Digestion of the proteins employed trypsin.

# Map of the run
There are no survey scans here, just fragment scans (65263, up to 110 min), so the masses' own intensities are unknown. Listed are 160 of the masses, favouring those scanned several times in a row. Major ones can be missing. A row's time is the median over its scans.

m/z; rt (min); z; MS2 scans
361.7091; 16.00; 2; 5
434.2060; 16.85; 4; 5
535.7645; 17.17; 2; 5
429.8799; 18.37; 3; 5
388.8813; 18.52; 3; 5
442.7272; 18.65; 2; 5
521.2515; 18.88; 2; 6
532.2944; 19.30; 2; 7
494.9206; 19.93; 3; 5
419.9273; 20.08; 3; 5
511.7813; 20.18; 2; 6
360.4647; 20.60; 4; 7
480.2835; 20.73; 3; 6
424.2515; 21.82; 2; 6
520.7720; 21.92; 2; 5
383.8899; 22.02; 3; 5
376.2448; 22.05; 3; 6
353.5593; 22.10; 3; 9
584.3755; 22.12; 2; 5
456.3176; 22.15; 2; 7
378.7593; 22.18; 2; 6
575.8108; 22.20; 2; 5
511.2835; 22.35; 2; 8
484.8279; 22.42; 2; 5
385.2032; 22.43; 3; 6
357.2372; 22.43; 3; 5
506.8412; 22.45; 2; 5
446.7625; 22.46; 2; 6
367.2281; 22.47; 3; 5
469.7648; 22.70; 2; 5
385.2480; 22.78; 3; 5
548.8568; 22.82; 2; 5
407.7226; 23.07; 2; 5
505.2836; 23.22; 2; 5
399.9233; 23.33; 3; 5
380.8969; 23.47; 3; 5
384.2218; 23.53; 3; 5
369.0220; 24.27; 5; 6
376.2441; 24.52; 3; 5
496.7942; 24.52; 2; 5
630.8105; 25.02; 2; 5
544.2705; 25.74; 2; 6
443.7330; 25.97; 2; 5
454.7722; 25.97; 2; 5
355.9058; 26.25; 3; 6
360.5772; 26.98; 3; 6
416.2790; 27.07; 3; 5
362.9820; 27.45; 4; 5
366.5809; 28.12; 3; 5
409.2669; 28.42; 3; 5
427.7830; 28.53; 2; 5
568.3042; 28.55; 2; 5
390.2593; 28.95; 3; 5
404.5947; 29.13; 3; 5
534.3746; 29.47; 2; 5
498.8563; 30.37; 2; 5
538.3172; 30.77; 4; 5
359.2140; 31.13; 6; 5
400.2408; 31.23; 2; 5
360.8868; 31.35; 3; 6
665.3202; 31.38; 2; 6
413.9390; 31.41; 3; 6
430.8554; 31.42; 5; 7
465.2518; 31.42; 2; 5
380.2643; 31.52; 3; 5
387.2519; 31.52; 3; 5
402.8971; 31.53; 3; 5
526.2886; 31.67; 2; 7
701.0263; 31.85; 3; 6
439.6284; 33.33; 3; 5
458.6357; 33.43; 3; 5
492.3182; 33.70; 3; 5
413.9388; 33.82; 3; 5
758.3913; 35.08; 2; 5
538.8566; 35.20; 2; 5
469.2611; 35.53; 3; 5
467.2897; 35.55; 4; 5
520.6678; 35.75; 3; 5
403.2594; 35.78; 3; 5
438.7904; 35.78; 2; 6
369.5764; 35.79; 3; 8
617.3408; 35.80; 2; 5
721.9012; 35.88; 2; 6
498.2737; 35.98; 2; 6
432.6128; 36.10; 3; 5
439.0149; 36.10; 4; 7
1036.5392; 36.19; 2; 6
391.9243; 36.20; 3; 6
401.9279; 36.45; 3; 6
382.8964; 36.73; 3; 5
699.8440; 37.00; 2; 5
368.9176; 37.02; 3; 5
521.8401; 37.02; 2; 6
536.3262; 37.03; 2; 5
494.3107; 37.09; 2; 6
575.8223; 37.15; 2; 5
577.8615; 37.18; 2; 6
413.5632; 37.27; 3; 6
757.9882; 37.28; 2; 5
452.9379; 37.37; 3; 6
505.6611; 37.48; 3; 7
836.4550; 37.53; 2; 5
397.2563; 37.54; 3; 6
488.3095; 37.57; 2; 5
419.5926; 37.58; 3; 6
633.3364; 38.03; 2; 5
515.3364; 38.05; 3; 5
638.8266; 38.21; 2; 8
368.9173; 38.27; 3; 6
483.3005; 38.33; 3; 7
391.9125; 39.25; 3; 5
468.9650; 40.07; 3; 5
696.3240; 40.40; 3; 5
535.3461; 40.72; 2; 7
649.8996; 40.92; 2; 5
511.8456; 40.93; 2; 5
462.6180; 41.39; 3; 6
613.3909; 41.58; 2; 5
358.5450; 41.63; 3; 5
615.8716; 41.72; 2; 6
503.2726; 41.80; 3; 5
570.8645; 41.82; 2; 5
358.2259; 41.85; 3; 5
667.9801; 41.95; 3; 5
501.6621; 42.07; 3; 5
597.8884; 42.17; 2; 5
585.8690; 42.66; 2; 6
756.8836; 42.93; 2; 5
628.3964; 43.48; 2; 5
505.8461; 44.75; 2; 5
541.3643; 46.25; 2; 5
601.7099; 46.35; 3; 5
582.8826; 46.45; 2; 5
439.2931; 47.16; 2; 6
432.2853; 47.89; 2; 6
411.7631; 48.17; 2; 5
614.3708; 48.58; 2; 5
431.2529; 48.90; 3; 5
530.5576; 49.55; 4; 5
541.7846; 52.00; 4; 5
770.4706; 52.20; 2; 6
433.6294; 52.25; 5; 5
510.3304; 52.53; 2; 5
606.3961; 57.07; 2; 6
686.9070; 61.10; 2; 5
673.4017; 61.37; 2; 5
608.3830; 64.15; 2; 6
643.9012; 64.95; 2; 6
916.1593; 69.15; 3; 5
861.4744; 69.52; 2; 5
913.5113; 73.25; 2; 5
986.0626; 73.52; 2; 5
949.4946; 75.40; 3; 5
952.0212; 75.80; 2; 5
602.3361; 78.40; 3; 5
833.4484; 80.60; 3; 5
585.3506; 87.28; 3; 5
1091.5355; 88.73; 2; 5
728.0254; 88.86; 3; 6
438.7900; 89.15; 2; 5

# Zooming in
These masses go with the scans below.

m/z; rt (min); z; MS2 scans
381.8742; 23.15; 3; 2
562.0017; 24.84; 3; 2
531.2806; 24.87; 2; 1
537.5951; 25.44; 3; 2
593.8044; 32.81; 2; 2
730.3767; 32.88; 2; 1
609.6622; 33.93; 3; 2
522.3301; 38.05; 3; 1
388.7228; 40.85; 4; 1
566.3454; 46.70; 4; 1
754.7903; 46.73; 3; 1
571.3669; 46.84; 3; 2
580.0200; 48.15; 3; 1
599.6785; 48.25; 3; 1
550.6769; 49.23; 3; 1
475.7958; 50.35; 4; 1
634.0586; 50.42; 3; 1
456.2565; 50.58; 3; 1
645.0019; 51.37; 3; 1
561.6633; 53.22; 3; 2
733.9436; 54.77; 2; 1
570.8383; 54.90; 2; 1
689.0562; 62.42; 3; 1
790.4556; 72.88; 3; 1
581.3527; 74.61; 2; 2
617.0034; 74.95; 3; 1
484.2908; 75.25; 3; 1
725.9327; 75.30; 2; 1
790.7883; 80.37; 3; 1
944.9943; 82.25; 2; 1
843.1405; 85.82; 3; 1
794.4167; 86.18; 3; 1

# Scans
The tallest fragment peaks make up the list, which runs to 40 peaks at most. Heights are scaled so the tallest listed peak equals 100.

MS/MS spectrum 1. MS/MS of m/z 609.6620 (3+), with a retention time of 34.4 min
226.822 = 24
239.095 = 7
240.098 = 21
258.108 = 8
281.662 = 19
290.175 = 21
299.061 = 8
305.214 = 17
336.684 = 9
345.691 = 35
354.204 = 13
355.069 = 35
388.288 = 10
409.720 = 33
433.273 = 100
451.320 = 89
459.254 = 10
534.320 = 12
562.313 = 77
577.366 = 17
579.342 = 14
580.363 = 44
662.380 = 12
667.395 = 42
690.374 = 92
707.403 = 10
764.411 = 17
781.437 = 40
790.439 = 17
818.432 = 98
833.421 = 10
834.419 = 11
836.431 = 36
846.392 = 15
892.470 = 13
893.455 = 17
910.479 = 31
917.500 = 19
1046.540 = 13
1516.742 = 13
Peak labels:
451.32	y1
580.36	y2
667.40	y3
781.44	y4
910.48	y5
433.27	b1
562.31	b2
690.37	b3
818.43	b4
917.50	b5
1046.54	b6
764.41	y4-NH3
892.47	y5-H2O
893.46	y5-NH3
534.32	a2
662.38	a3
790.44	a4
240.10	int. EQ-H2O
258.11	int. EQ
305.21	whole tag
Candidates: {"[+304.2071]-QEQQVENSEK[+304.2071]": "firm"}

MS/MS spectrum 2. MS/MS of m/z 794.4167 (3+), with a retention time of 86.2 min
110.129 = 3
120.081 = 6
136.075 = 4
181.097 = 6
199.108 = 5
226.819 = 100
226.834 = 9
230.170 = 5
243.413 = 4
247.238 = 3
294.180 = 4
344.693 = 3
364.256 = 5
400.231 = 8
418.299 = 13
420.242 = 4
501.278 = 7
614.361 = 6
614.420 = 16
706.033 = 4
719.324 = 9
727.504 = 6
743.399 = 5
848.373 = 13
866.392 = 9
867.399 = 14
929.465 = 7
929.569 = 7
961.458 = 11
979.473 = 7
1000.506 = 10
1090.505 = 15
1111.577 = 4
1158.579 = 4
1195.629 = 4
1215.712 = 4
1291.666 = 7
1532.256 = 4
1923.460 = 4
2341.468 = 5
Peak labels:
400.23	y4
501.28	y5
614.36	y6
743.40	y7
929.47	y9
1000.51	y10
1158.58	y12
418.30	b1
614.42	b3
727.50	b4
929.57	b6
120.08	imm F
Candidates: {"[+304.2071]-LPVLSDFM[+15.9949]SAAGEEITPGAR": "firm"}

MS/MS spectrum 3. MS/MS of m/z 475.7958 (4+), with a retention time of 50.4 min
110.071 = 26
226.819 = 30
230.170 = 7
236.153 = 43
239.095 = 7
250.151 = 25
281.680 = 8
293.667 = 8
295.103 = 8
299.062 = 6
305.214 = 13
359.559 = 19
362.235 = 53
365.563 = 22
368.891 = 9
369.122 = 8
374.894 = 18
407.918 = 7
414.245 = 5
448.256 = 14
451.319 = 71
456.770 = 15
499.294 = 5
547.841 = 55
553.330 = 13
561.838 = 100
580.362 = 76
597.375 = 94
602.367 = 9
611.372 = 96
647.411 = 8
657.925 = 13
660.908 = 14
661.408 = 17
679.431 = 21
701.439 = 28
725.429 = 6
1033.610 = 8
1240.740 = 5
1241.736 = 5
Peak labels:
451.32	y1
580.36	y2
679.43	y3
657.93	y9(2+)
701.44	y10(2+)
362.24	b1
499.29	b2
250.15	b2(2+)
293.67	b3(2+)
456.77	b6(2+)
561.84	b8(2+)
374.89	b8(3+)
611.37	b9(2+)
407.92	b9(3+)
660.91	b10(2+)
725.43	b11(2+)
281.68	y2-H2O(2+)
448.26	b6-NH3(2+)
553.33	b8-NH3(2+)
602.37	b9-H2O(2+)
414.25	int. SGIR
110.07	imm H
305.21	whole tag
661.41	b10(2+) iso1
Candidates: {"[+304.2071]-GHSGIRPLVVEK[+304.2071]": "firm"}

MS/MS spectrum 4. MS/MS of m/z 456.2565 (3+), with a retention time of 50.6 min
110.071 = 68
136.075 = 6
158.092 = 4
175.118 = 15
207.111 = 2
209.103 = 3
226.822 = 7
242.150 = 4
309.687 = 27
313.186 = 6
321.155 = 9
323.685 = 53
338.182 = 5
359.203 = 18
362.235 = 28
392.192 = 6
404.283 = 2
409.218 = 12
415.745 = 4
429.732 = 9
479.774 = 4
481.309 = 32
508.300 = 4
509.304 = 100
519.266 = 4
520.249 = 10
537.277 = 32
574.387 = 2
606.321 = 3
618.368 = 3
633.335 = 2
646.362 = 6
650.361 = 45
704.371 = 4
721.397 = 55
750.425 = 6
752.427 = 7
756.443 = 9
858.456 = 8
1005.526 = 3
Peak labels:
175.12	y1
338.18	y2
409.22	y3
537.28	y4
650.36	y5
721.40	y6
858.46	y7
429.73	y7(2+)
1005.53	y8
362.24	b1
509.30	b2
646.36	b3
323.69	b3(2+)
359.20	b4(2+)
415.75	b5(2+)
479.77	b6(2+)
158.09	y1-NH3
321.16	y2-NH3
392.19	y3-NH3
519.27	y4-H2O
520.25	y4-NH3
633.34	y5-NH3
704.37	y6-NH3
481.31	a2
618.37	a3
209.10	int. HA
242.15	int. LQ
313.19	int. ALQ
110.07	imm H
136.08	imm Y
Candidates: {"[+304.2071]-GFHALQAYR": "firm"}

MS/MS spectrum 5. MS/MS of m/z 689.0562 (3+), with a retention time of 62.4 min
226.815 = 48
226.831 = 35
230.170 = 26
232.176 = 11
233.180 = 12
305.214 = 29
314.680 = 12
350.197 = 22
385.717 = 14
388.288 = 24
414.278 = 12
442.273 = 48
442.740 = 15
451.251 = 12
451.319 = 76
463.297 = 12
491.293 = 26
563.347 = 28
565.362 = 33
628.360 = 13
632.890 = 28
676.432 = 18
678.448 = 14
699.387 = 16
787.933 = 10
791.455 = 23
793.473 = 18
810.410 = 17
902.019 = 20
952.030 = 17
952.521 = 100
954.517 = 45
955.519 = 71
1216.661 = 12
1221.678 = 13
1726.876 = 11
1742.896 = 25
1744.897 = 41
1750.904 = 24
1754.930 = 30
Peak labels:
451.32	y1
787.93	y8(2+)
491.29	b1
810.41	b4
463.30	a1
305.21	whole tag
Candidates: {"[+304.2071]-WFGDENEK[+304.2071]K[+304.2071]": "tentative"}

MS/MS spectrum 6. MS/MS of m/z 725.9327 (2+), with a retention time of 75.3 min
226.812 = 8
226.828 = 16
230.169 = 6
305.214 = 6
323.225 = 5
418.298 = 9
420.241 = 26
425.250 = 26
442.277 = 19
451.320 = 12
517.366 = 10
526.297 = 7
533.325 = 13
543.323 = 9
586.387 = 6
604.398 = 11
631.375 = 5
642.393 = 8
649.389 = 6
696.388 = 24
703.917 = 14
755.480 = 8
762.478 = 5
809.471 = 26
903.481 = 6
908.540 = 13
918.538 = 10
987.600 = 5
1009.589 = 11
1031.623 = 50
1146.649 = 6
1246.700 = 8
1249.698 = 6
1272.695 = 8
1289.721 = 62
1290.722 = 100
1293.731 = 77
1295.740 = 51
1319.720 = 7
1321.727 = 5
Peak labels:
442.28	y4
543.32	y5
642.39	y6
755.48	y7
918.54	y8
1031.62	y9
420.24	b1
533.33	b2
696.39	b3
809.47	b4
908.54	b5
1009.59	b6
425.25	y4-NH3
526.30	y5-NH3
305.21	whole tag
Candidates: {"[+304.2071]-DLYLVTPGIR": "firm"}

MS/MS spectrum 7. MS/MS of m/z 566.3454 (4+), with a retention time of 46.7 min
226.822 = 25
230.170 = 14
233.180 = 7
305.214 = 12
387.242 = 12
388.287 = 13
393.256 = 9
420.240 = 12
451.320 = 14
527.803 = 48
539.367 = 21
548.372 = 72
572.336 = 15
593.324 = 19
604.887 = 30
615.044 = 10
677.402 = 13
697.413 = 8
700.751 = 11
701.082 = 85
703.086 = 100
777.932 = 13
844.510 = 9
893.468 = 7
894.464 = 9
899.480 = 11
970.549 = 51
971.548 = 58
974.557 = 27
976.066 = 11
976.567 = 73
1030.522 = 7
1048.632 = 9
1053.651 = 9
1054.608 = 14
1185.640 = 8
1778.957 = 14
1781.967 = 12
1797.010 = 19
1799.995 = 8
Peak labels:
451.32	y1
548.37	y2
539.37	y4(2+)
604.89	y5(2+)
615.04	y8(3+)
420.24	b1
1054.61	b4
527.80	b4(2+)
1185.64	b5
593.32	b5(2+)
572.34	b7(3+)
305.21	whole tag
Candidates: {"[+304.2071]-DK[+304.2071]SDMPK[+304.2071]PK[+304.2071]": "firm"}

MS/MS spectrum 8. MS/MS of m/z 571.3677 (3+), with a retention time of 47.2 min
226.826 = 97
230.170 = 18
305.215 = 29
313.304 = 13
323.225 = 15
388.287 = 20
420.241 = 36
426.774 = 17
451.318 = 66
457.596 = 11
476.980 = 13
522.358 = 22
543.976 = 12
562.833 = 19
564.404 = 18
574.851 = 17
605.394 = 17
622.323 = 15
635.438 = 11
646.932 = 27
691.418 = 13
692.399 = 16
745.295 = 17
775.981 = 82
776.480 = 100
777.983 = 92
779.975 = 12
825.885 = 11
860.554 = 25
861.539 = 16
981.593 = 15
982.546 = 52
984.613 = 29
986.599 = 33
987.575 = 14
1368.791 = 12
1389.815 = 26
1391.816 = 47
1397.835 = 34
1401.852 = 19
Peak labels:
451.32	y1
564.40	y2
635.44	y3
860.55	y5
646.93	y6(2+)
420.24	b1
426.77	b2(2+)
574.85	b5(2+)
305.22	whole tag
Candidates: {"[+304.2071]-N[+0.9840]K[+304.2071]PQALK[+304.2071]": "firm"}

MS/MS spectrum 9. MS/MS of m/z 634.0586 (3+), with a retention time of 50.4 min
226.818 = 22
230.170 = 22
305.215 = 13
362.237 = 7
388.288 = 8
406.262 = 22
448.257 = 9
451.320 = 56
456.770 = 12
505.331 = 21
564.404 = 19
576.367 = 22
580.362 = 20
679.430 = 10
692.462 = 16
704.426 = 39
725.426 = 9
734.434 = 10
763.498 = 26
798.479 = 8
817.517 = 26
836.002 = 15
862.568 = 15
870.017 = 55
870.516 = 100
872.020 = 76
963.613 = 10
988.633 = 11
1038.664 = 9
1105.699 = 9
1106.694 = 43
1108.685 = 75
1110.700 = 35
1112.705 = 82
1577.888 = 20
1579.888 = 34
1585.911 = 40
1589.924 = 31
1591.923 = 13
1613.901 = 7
The same neutral mass as scan 3, at another charge and at about the same time. Shared peaks include that scan's b1, b6(2+), b11(2+), y1, y2 and y3.
Peak labels:
451.32	y1
580.36	y2
679.43	y3
988.63	y6
362.24	b1
456.77	b6(2+)
725.43	b11(2+)
448.26	b6-NH3(2+)
305.22	whole tag
Candidates: {"[+304.2071]-GHSGIRPLVVEK[+304.2071]": "good"}

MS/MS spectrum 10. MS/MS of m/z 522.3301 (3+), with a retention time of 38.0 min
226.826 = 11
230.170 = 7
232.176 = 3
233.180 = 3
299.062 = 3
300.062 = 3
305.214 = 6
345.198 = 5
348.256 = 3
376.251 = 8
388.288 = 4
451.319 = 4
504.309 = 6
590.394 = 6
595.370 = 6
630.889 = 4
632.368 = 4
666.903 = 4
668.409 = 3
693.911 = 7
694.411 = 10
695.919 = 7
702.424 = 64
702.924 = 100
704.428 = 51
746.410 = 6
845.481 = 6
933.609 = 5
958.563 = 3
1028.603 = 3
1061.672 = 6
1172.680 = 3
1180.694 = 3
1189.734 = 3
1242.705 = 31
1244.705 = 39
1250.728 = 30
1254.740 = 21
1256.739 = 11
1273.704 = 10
Peak labels:
933.61	y6
1061.67	y7
1189.73	y8
595.37	y8(2+)
376.25	b1
504.31	b2
632.37	b3
746.41	b5
845.48	b6
958.56	b7
590.39	y2-NH3
348.26	a1
305.21	whole tag
Candidates: {"[+304.2071]-AQQGGVLK[+304.2071]R": "good"}

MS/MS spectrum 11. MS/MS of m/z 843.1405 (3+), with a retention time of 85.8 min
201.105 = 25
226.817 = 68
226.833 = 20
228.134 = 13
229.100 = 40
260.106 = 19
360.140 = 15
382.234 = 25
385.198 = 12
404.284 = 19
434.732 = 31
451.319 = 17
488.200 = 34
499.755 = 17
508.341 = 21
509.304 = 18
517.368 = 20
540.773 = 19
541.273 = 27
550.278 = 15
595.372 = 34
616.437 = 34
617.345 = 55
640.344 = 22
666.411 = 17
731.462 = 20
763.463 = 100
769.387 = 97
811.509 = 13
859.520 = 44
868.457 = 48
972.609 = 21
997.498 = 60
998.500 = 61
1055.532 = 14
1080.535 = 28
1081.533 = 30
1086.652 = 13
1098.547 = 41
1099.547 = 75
Peak labels:
451.32	y1
508.34	y2
595.37	y3
666.41	y4
763.46	y5
382.23	y5(2+)
404.28	b1
517.37	b2
616.44	b3
731.46	b4
859.52	b5
972.61	b6
1086.65	b7
Candidates: {"[+304.2071]-VIVDQINM[+15.9949]VDGFLPASGK[+304.2071]": "firm"}

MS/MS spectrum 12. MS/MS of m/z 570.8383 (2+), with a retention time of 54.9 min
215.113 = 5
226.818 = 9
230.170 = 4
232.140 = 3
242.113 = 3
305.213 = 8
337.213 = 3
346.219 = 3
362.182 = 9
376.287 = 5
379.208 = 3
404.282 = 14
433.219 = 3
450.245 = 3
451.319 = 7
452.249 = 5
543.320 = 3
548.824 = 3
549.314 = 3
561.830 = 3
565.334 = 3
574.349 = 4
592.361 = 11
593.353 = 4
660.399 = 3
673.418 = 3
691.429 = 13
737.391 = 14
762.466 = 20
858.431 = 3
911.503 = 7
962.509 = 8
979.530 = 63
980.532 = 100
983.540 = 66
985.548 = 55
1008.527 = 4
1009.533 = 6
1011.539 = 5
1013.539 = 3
Peak labels:
232.14	y2
379.21	y3
450.25	y4
549.31	y5
737.39	y7
404.28	b1
592.36	b3
691.43	b4
762.47	b5
215.11	y2-NH3
362.18	y3-NH3
433.22	y4-NH3
574.35	b3-H2O
673.42	b4-H2O
376.29	a1
561.83	precursor-H2O(2+)
305.21	whole tag
Candidates: {"[+304.2071]-VSTVAFGR": "firm"}

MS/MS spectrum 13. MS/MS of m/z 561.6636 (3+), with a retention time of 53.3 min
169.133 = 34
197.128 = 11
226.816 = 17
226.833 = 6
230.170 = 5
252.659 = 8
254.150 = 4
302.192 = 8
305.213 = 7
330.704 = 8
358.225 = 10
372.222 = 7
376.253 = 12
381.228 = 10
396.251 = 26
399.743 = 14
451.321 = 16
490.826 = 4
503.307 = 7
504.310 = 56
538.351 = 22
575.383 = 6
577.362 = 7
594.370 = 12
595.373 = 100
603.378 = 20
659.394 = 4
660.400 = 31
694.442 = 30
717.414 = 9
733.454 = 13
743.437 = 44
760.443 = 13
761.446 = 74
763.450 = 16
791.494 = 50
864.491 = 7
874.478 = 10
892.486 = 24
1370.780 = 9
Peak labels:
451.32	y1
538.35	y2
595.37	y3
694.44	y4
791.49	y5
396.25	y5(2+)
376.25	b1
504.31	b2
603.38	b3
660.40	b4
761.45	b5
892.49	b6
577.36	y3-H2O
743.44	b5-H2O
874.48	b6-H2O
575.38	a3
733.45	a5
864.49	a6
169.13	int. PV-CO
197.13	int. PV
254.15	int. PVG
305.21	whole tag
Candidates: {"[+304.2071]-AQVGTMPVGSK[+304.2071]": "firm"}

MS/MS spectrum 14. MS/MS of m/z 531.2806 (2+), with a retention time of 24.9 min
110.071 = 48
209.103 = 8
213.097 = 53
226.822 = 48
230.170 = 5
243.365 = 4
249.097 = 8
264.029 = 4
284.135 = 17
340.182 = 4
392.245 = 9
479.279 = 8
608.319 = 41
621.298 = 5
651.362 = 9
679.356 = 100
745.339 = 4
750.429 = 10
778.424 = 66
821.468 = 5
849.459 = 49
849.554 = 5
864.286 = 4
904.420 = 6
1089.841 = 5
Peak labels:
213.10	y2
284.14	y3
392.25	b1
479.28	b2
608.32	b3
679.36	b4
778.42	b5
849.46	b6
651.36	a4
750.43	a5
821.47	a6
209.10	int. AH
110.07	imm H
Candidates: {"[+304.2071]-SSEAVAHG": "firm"}

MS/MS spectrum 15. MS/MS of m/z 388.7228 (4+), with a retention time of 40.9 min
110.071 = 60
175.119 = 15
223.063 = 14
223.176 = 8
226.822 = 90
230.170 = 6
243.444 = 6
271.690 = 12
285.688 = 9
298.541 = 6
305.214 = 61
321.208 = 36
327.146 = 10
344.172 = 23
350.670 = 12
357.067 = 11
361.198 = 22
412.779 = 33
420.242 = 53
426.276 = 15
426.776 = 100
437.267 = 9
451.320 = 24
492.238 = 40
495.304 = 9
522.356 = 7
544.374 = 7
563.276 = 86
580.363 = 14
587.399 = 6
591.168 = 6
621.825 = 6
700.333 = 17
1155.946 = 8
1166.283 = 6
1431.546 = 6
Peak labels:
175.12	y1
361.20	y2
492.24	y3
563.28	y4
700.33	y5
350.67	y5(2+)
420.24	b1
426.78	b2(2+)
495.30	b3(2+)
344.17	y2-NH3
110.07	imm H
305.21	whole tag
Candidates: {"[+304.2071]-DK[+304.2071]HAMWR": "firm"}

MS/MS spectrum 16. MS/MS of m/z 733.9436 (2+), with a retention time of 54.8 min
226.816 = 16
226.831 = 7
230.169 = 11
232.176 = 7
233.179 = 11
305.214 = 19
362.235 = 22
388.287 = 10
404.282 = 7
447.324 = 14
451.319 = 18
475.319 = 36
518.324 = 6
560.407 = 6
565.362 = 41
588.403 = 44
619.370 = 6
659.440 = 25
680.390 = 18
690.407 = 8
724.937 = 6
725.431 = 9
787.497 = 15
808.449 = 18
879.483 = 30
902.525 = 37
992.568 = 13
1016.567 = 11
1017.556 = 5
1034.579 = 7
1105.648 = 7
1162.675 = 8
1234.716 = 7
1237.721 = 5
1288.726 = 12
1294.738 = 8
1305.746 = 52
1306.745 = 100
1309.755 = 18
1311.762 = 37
Peak labels:
451.32	y1
565.36	y2
680.39	y3
808.45	y4
879.48	y5
992.57	y6
1105.65	y7
362.24	b1
475.32	b2
588.40	b3
659.44	b4
787.50	b5
902.53	b6
1016.57	b7
447.32	a2
560.41	a3
724.94	precursor-H2O(2+)
725.43	precursor-NH3(2+)
305.21	whole tag
Candidates: {"[+304.2071]-GLLAQDNK[+304.2071]": "firm"}

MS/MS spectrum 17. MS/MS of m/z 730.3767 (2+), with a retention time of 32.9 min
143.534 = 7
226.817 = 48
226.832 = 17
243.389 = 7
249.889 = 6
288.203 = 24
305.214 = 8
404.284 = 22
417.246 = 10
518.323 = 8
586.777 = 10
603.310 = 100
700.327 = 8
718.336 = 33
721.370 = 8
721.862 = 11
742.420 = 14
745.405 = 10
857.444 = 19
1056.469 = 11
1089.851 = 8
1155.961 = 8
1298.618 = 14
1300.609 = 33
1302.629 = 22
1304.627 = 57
Peak labels:
288.20	y2
417.25	y3
603.31	y5
718.34	y6
1056.47	y9
404.28	b1
518.32	b2
742.42	b4
857.44	b5
586.78	b8(2+)
700.33	y6-H2O
721.37	precursor-H2O(2+)
721.86	precursor-NH3(2+)
305.21	whole tag
Candidates: {"[+304.2071]-VNSHN[+0.9840]GEELR": "firm"}

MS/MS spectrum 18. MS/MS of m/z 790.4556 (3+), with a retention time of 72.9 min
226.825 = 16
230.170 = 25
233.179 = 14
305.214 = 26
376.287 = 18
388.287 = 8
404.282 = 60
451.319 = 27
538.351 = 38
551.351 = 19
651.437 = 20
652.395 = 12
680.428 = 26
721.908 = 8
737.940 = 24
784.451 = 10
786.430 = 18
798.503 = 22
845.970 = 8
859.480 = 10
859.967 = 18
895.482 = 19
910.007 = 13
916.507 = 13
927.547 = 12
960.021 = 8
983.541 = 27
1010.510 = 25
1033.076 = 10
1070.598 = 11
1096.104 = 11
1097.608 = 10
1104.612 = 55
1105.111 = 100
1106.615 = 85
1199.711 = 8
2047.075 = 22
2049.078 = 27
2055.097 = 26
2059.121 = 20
Peak labels:
451.32	y1
538.35	y2
651.44	y3
798.50	y4
927.55	y5
680.43	y6(2+)
737.94	y7(2+)
859.48	y10(2+)
910.01	y11(2+)
983.54	y12(2+)
404.28	b1
551.35	b2
652.40	b3
895.48	b6
1010.51	b7
721.91	b8(2+)
786.43	b9(2+)
859.97	b10(2+)
916.51	b11(2+)
960.02	b12(2+)
376.29	a1
784.45	precursor-H2O(3+)
305.21	whole tag
Candidates: {"[+304.2071]-VFTGADDK[+304.2071]EFLSK[+304.2071]": "firm"}

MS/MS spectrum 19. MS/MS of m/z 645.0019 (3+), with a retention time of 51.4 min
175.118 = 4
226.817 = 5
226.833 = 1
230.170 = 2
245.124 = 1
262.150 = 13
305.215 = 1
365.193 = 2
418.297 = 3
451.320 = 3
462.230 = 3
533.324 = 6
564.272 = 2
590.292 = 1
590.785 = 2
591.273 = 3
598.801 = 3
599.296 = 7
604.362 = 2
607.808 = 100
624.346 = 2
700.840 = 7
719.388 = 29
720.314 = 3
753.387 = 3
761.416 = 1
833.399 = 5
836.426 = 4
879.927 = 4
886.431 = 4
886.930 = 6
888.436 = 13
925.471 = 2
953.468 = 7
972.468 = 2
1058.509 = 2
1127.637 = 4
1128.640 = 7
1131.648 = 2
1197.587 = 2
Peak labels:
175.12	y1
262.15	y2
462.23	y4
591.27	y5
720.31	y6
833.40	y7
607.81	y10(2+)
700.84	y12(2+)
418.30	b1
533.32	b2
604.36	b3
719.39	b4
836.43	b12(2+)
245.12	y2-NH3
972.47	y8-NH3
1197.59	y10-NH3
598.80	y10-H2O(2+)
599.30	y10-NH3(2+)
624.35	int. PQRLE
753.39	int. PQRLEE
305.22	whole tag
Candidates: {"[+304.2071]-IDADPQRLEEAESR": "firm"}

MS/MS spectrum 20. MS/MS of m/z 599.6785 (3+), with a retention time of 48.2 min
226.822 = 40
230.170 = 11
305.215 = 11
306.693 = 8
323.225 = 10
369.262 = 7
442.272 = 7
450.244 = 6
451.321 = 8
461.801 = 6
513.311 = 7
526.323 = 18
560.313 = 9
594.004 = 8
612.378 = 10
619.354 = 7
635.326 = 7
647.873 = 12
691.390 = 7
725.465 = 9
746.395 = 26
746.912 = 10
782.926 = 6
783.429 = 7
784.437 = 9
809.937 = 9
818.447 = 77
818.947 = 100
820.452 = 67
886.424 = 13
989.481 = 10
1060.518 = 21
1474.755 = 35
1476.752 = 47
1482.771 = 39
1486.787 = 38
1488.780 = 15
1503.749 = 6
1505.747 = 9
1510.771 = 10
Peak labels:
560.31	y5
746.40	y6
989.48	y8
1060.52	y9
369.26	b1(2+)
461.80	b3(2+)
526.32	b4(2+)
647.87	b6(2+)
691.39	b7(2+)
746.91	b8-NH3(2+)
594.00	precursor-NH3(3+)
305.22	whole tag
Candidates: {"[+304.2071]-K[+304.2071]ANEWGSQIR": "firm"}

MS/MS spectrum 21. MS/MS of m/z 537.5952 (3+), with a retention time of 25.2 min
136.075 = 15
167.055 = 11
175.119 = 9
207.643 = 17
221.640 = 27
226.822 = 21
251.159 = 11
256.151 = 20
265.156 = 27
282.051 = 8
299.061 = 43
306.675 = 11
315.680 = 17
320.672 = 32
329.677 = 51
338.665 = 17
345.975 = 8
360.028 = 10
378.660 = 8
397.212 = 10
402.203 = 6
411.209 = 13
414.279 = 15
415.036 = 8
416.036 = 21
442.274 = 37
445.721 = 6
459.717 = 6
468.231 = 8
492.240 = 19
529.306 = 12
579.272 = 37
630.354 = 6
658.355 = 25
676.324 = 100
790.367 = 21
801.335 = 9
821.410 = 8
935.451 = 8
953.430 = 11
Peak labels:
175.12	y1
492.24	y4
579.27	y5
676.32	y6
338.67	y6(2+)
790.37	y7
953.43	y8
442.27	b1
221.64	b1(2+)
529.31	b2
265.16	b2(2+)
329.68	b3(2+)
821.41	b4
411.21	b4(2+)
935.45	b5
468.23	b5(2+)
256.15	b2-H2O(2+)
320.67	b3-H2O(2+)
402.20	b4-H2O(2+)
459.72	b5-NH3(2+)
414.28	a1
630.35	a3
136.08	imm Y
Candidates: {"[+304.2071]-HSEYNPSSTER": "firm"}

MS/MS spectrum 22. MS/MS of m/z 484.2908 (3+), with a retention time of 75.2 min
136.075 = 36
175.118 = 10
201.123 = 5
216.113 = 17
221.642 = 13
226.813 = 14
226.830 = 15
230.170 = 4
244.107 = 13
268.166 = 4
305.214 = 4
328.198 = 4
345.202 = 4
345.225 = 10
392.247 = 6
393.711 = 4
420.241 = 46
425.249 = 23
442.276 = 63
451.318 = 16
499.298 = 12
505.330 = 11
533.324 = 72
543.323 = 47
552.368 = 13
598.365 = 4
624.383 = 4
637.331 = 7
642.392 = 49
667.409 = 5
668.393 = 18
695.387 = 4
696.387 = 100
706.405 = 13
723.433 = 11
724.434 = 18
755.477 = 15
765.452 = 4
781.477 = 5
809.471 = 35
The same neutral mass as scan 6, in a different charge state and at about the same time. The peaks in common include that scan's b1, b2, b3, b4, y4, y5, y6 and y7.
Peak labels:
175.12	y1
345.23	y3
442.28	y4
221.64	y4(2+)
543.32	y5
642.39	y6
755.48	y7
420.24	b1
533.32	b2
696.39	b3
809.47	b4
328.20	y3-NH3
425.25	y4-NH3
624.38	y6-H2O
392.25	a1
505.33	a2
668.39	a3
781.48	a4
201.12	int. VT
268.17	int. PGI
136.08	imm Y
305.21	whole tag
Candidates: {"[+304.2071]-DLYLVTPGIR": "firm"}

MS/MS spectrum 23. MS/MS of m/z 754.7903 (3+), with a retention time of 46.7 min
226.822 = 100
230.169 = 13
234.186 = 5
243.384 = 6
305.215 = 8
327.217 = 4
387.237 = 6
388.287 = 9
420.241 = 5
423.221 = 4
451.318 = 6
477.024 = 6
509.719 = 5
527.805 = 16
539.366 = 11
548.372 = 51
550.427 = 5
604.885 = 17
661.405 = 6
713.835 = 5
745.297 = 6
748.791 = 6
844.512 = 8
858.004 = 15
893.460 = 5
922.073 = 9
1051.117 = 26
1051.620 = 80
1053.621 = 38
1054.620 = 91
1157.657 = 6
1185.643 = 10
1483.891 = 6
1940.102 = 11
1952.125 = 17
The same neutral mass as scan 7, in a different charge state and at about the same time. Recurring here: that scan's b1, b4(2+), b5, y1, y2, y4(2+) and y5(2+).
Peak labels:
451.32	y1
548.37	y2
539.37	y4(2+)
604.89	y5(2+)
922.07	y8(2+)
420.24	b1
527.81	b4(2+)
1185.64	b5
858.00	b7(2+)
748.79	precursor-H2O(3+)
661.41	int. MPK[+304.2071]
305.22	whole tag
Candidates: {"[+304.2071]-DK[+304.2071]SDMPK[+304.2071]PK[+304.2071]": "firm"}

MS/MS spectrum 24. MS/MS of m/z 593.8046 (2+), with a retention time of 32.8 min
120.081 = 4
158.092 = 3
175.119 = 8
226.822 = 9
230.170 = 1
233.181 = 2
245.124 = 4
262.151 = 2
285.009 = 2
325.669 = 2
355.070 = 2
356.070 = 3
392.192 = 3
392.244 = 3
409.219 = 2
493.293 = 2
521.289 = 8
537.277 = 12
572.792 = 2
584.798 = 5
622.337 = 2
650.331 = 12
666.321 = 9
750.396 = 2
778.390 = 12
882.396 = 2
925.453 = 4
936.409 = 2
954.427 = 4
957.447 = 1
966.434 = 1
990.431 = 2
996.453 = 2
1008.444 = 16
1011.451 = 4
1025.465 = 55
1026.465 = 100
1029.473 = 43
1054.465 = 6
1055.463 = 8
Peak labels:
175.12	y1
262.15	y2
409.22	y3
537.28	y4
666.32	y5
392.24	b1
521.29	b2
650.33	b3
778.39	b4
925.45	b5
158.09	y1-NH3
245.12	y2-NH3
392.19	y3-NH3
493.29	a2
622.34	a3
750.40	a4
584.80	precursor-H2O(2+)
120.08	imm F
Candidates: {"[+304.2071]-SEEQFSR": "firm"}

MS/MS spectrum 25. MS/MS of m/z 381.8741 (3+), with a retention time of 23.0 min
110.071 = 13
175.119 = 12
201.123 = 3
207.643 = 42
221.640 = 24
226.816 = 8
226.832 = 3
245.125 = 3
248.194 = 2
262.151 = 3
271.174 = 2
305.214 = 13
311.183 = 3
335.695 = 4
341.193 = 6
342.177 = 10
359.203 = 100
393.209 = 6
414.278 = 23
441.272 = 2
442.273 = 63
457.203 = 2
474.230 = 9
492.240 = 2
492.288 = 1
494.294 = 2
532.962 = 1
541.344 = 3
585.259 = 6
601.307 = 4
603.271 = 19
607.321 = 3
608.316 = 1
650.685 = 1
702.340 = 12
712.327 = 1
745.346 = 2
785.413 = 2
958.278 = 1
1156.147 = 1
Peak labels:
175.12	y1
262.15	y2
359.20	y3
474.23	y4
603.27	y5
702.34	y6
442.27	b1
221.64	b1(2+)
541.34	b2
271.17	b2(2+)
335.70	b3(2+)
785.41	b4
393.21	b4(2+)
245.13	y2-NH3
341.19	y3-H2O
342.18	y3-NH3
457.20	y4-NH3
585.26	y5-H2O
414.28	a1
110.07	imm H
305.21	whole tag
Candidates: {"[+304.2071]-HVEDPSR": "firm"}

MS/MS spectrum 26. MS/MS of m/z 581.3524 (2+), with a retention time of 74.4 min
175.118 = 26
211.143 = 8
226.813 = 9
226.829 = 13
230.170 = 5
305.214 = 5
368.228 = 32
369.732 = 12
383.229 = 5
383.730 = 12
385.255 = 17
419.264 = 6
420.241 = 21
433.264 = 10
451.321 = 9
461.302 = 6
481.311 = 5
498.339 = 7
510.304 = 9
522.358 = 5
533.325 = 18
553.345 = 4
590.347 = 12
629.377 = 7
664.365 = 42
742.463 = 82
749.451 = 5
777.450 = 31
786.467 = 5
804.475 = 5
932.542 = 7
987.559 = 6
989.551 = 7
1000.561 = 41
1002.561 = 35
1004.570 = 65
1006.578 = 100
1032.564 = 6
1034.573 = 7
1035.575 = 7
Peak labels:
175.12	y1
385.26	y3
498.34	y4
629.38	y5
742.46	y6
420.24	b1
533.33	b2
664.37	b3
777.45	b4
368.23	y3-NH3
481.31	y4-NH3
749.45	a4
211.14	int. LP
305.21	whole tag
Candidates: {"[+304.2071]-DIMLPLR": "good", "[+304.2071]-DLMIPLR": "speculative"}

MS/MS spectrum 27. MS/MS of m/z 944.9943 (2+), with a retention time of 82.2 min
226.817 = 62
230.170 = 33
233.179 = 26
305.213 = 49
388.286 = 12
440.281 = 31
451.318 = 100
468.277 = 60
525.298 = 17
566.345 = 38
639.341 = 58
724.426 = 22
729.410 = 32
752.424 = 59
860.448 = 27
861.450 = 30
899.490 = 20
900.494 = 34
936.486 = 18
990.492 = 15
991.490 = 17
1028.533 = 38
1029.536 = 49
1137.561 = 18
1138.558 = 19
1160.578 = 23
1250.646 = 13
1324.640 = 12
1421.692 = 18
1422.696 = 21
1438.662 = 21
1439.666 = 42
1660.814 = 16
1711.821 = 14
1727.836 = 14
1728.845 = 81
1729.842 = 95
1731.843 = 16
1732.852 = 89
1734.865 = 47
Peak labels:
451.32	y1
566.35	y2
729.41	y3
860.45	y4
468.28	b1
525.30	b2
639.34	b3
752.42	b4
899.49	b5
1028.53	b6
440.28	a1
724.43	a4
305.21	whole tag
861.45	y4 iso1
900.49	b5 iso1
1029.54	b6 iso1
Candidates: {"[+304.2071]-YGNLFEMYDK[+304.2071] at M+1": "firm"}

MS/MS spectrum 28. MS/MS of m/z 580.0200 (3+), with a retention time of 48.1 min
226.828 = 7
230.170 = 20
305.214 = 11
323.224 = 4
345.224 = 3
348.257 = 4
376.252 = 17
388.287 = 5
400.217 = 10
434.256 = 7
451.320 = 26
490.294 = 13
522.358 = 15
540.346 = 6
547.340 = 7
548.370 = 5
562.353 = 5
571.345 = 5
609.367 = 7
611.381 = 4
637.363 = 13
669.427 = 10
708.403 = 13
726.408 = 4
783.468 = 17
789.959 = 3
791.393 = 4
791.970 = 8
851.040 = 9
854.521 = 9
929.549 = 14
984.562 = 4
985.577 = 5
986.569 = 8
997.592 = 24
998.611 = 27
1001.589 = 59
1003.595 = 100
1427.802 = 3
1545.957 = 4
Peak labels: nothing assigned
Candidates: no confident match

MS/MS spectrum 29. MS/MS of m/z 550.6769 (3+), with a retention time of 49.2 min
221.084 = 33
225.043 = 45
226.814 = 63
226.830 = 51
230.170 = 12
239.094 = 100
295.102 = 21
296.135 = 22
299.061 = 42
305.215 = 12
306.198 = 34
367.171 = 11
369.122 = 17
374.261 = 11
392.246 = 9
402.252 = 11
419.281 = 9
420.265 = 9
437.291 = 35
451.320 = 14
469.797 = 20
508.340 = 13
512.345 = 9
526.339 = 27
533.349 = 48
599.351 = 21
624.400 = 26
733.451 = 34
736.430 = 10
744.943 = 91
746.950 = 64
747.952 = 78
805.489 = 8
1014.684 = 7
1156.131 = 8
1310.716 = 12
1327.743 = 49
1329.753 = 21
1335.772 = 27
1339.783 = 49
Peak labels:
599.35	y5
420.27	y8(3+)
392.25	b1
469.80	b3(2+)
526.34	b4(2+)
624.40	b6(2+)
305.22	whole tag
Candidates: {"[+304.2071]-SK[+304.2071]NLPVVER": "good"}

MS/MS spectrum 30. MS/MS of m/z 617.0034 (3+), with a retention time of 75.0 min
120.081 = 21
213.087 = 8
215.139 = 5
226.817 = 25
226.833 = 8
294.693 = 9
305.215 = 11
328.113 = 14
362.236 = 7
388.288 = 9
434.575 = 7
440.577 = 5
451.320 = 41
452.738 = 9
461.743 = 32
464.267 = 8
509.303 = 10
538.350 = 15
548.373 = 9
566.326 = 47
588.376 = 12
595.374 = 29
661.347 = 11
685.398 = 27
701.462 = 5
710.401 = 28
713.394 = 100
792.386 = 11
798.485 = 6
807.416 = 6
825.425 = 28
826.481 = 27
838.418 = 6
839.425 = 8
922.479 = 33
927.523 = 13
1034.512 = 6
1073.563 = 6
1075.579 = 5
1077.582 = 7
Peak labels:
451.32	y1
538.35	y2
595.37	y3
710.40	y4
825.43	y5
922.48	y6
461.74	y6(2+)
362.24	b1
509.30	b2
566.33	b3
713.39	b4
826.48	b5
927.52	b6
807.42	y5-H2O
452.74	y6-H2O(2+)
685.40	a4
798.49	a5
213.09	int. PD
215.14	int. IT
328.11	int. PDD
120.08	imm F
305.22	whole tag
Candidates: {"[+304.2071]-GFGFITPDDGSK[+304.2071]": "firm"}

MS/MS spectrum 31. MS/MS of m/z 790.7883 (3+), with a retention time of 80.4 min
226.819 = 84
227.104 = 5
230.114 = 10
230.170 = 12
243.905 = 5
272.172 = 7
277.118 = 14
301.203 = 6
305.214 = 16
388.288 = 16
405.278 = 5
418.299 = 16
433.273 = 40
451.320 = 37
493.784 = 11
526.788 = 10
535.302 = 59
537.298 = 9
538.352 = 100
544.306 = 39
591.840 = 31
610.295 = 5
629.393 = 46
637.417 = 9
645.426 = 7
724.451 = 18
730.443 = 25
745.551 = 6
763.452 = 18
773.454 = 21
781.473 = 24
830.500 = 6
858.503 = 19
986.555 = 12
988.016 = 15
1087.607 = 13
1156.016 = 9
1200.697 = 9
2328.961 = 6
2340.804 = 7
Peak labels:
451.32	y1
538.35	y2
637.42	y3
724.45	y4
781.47	y5
433.27	b1
629.39	b3
730.44	b4
858.50	b5
986.56	b6
1087.61	b7
1200.70	b8
405.28	a1
830.50	a5
230.11	int. TQ
277.12	int. FE
305.21	whole tag
Candidates: {"[+304.2071]-QPVTQQTLFELGSVSK[+304.2071]": "firm"}

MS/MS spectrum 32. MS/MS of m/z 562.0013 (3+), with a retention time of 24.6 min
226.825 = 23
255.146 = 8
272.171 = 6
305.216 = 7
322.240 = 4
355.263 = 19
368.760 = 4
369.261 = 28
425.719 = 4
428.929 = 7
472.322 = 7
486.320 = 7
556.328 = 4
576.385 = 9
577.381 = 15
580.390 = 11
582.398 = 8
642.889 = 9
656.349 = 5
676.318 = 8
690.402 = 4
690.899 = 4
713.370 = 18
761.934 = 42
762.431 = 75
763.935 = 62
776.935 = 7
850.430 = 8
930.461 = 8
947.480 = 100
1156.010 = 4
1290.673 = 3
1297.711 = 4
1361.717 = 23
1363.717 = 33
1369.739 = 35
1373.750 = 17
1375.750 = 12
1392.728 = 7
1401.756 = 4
Peak labels:
272.17	y2
656.35	y5
713.37	y6
850.43	y7
425.72	y7(2+)
947.48	y8
369.26	b1(2+)
486.32	b3(2+)
642.89	b6(2+)
255.15	y2-NH3
930.46	y8-NH3
556.33	precursor-NH3(3+)
676.32	int. PHGQQQ
305.22	whole tag
Candidates: {"[+304.2071]-K[+304.2071]PHGQQQPR": "firm"}

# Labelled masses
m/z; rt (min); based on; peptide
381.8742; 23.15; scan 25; [+304.2071]-HVEDPSR
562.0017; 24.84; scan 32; [+304.2071]-K[+304.2071]PHGQQQPR
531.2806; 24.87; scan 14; [+304.2071]-SSEAVAHG
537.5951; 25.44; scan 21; [+304.2071]-HSEYNPSSTER
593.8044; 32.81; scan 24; [+304.2071]-SEEQFSR
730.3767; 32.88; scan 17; [+304.2071]-VNSHN[+0.9840]GEELR
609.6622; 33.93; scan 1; [+304.2071]-QEQQVENSEK[+304.2071]
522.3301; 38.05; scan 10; [+304.2071]-AQQGGVLK[+304.2071]R
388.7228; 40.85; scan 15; [+304.2071]-DK[+304.2071]HAMWR
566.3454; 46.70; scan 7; [+304.2071]-DK[+304.2071]SDMPK[+304.2071]PK[+304.2071]
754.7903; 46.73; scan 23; [+304.2071]-DK[+304.2071]SDMPK[+304.2071]PK[+304.2071]
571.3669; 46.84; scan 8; [+304.2071]-N[+0.9840]K[+304.2071]PQALK[+304.2071]
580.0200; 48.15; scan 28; unknown
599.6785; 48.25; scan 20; [+304.2071]-K[+304.2071]ANEWGSQIR
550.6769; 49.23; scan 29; [+304.2071]-SK[+304.2071]NLPVVER
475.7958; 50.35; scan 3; [+304.2071]-GHSGIRPLVVEK[+304.2071]
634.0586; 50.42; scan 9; [+304.2071]-GHSGIRPLVVEK[+304.2071]
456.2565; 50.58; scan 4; [+304.2071]-GFHALQAYR
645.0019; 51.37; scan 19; [+304.2071]-IDADPQRLEEAESR
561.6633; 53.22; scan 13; [+304.2071]-AQVGTMPVGSK[+304.2071]
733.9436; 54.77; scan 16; [+304.2071]-GLLAQDNK[+304.2071]
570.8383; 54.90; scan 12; [+304.2071]-VSTVAFGR
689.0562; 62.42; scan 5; [+304.2071]-WFGDENEK[+304.2071]K[+304.2071] (uncertain)
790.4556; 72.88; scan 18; [+304.2071]-VFTGADDK[+304.2071]EFLSK[+304.2071]
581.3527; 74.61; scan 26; [+304.2071]-DIMLPLR
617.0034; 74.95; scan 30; [+304.2071]-GFGFITPDDGSK[+304.2071]
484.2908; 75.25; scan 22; [+304.2071]-DLYLVTPGIR
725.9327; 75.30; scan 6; [+304.2071]-DLYLVTPGIR
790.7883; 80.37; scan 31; [+304.2071]-QPVTQQTLFELGSVSK[+304.2071]
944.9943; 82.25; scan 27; [+304.2071]-YGNLFEMYDK[+304.2071] at M+1
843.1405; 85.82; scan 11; [+304.2071]-VIVDQINM[+15.9949]VDGFLPASGK[+304.2071]
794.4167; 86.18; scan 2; [+304.2071]-LPVLSDFM[+15.9949]SAAGEEITPGAR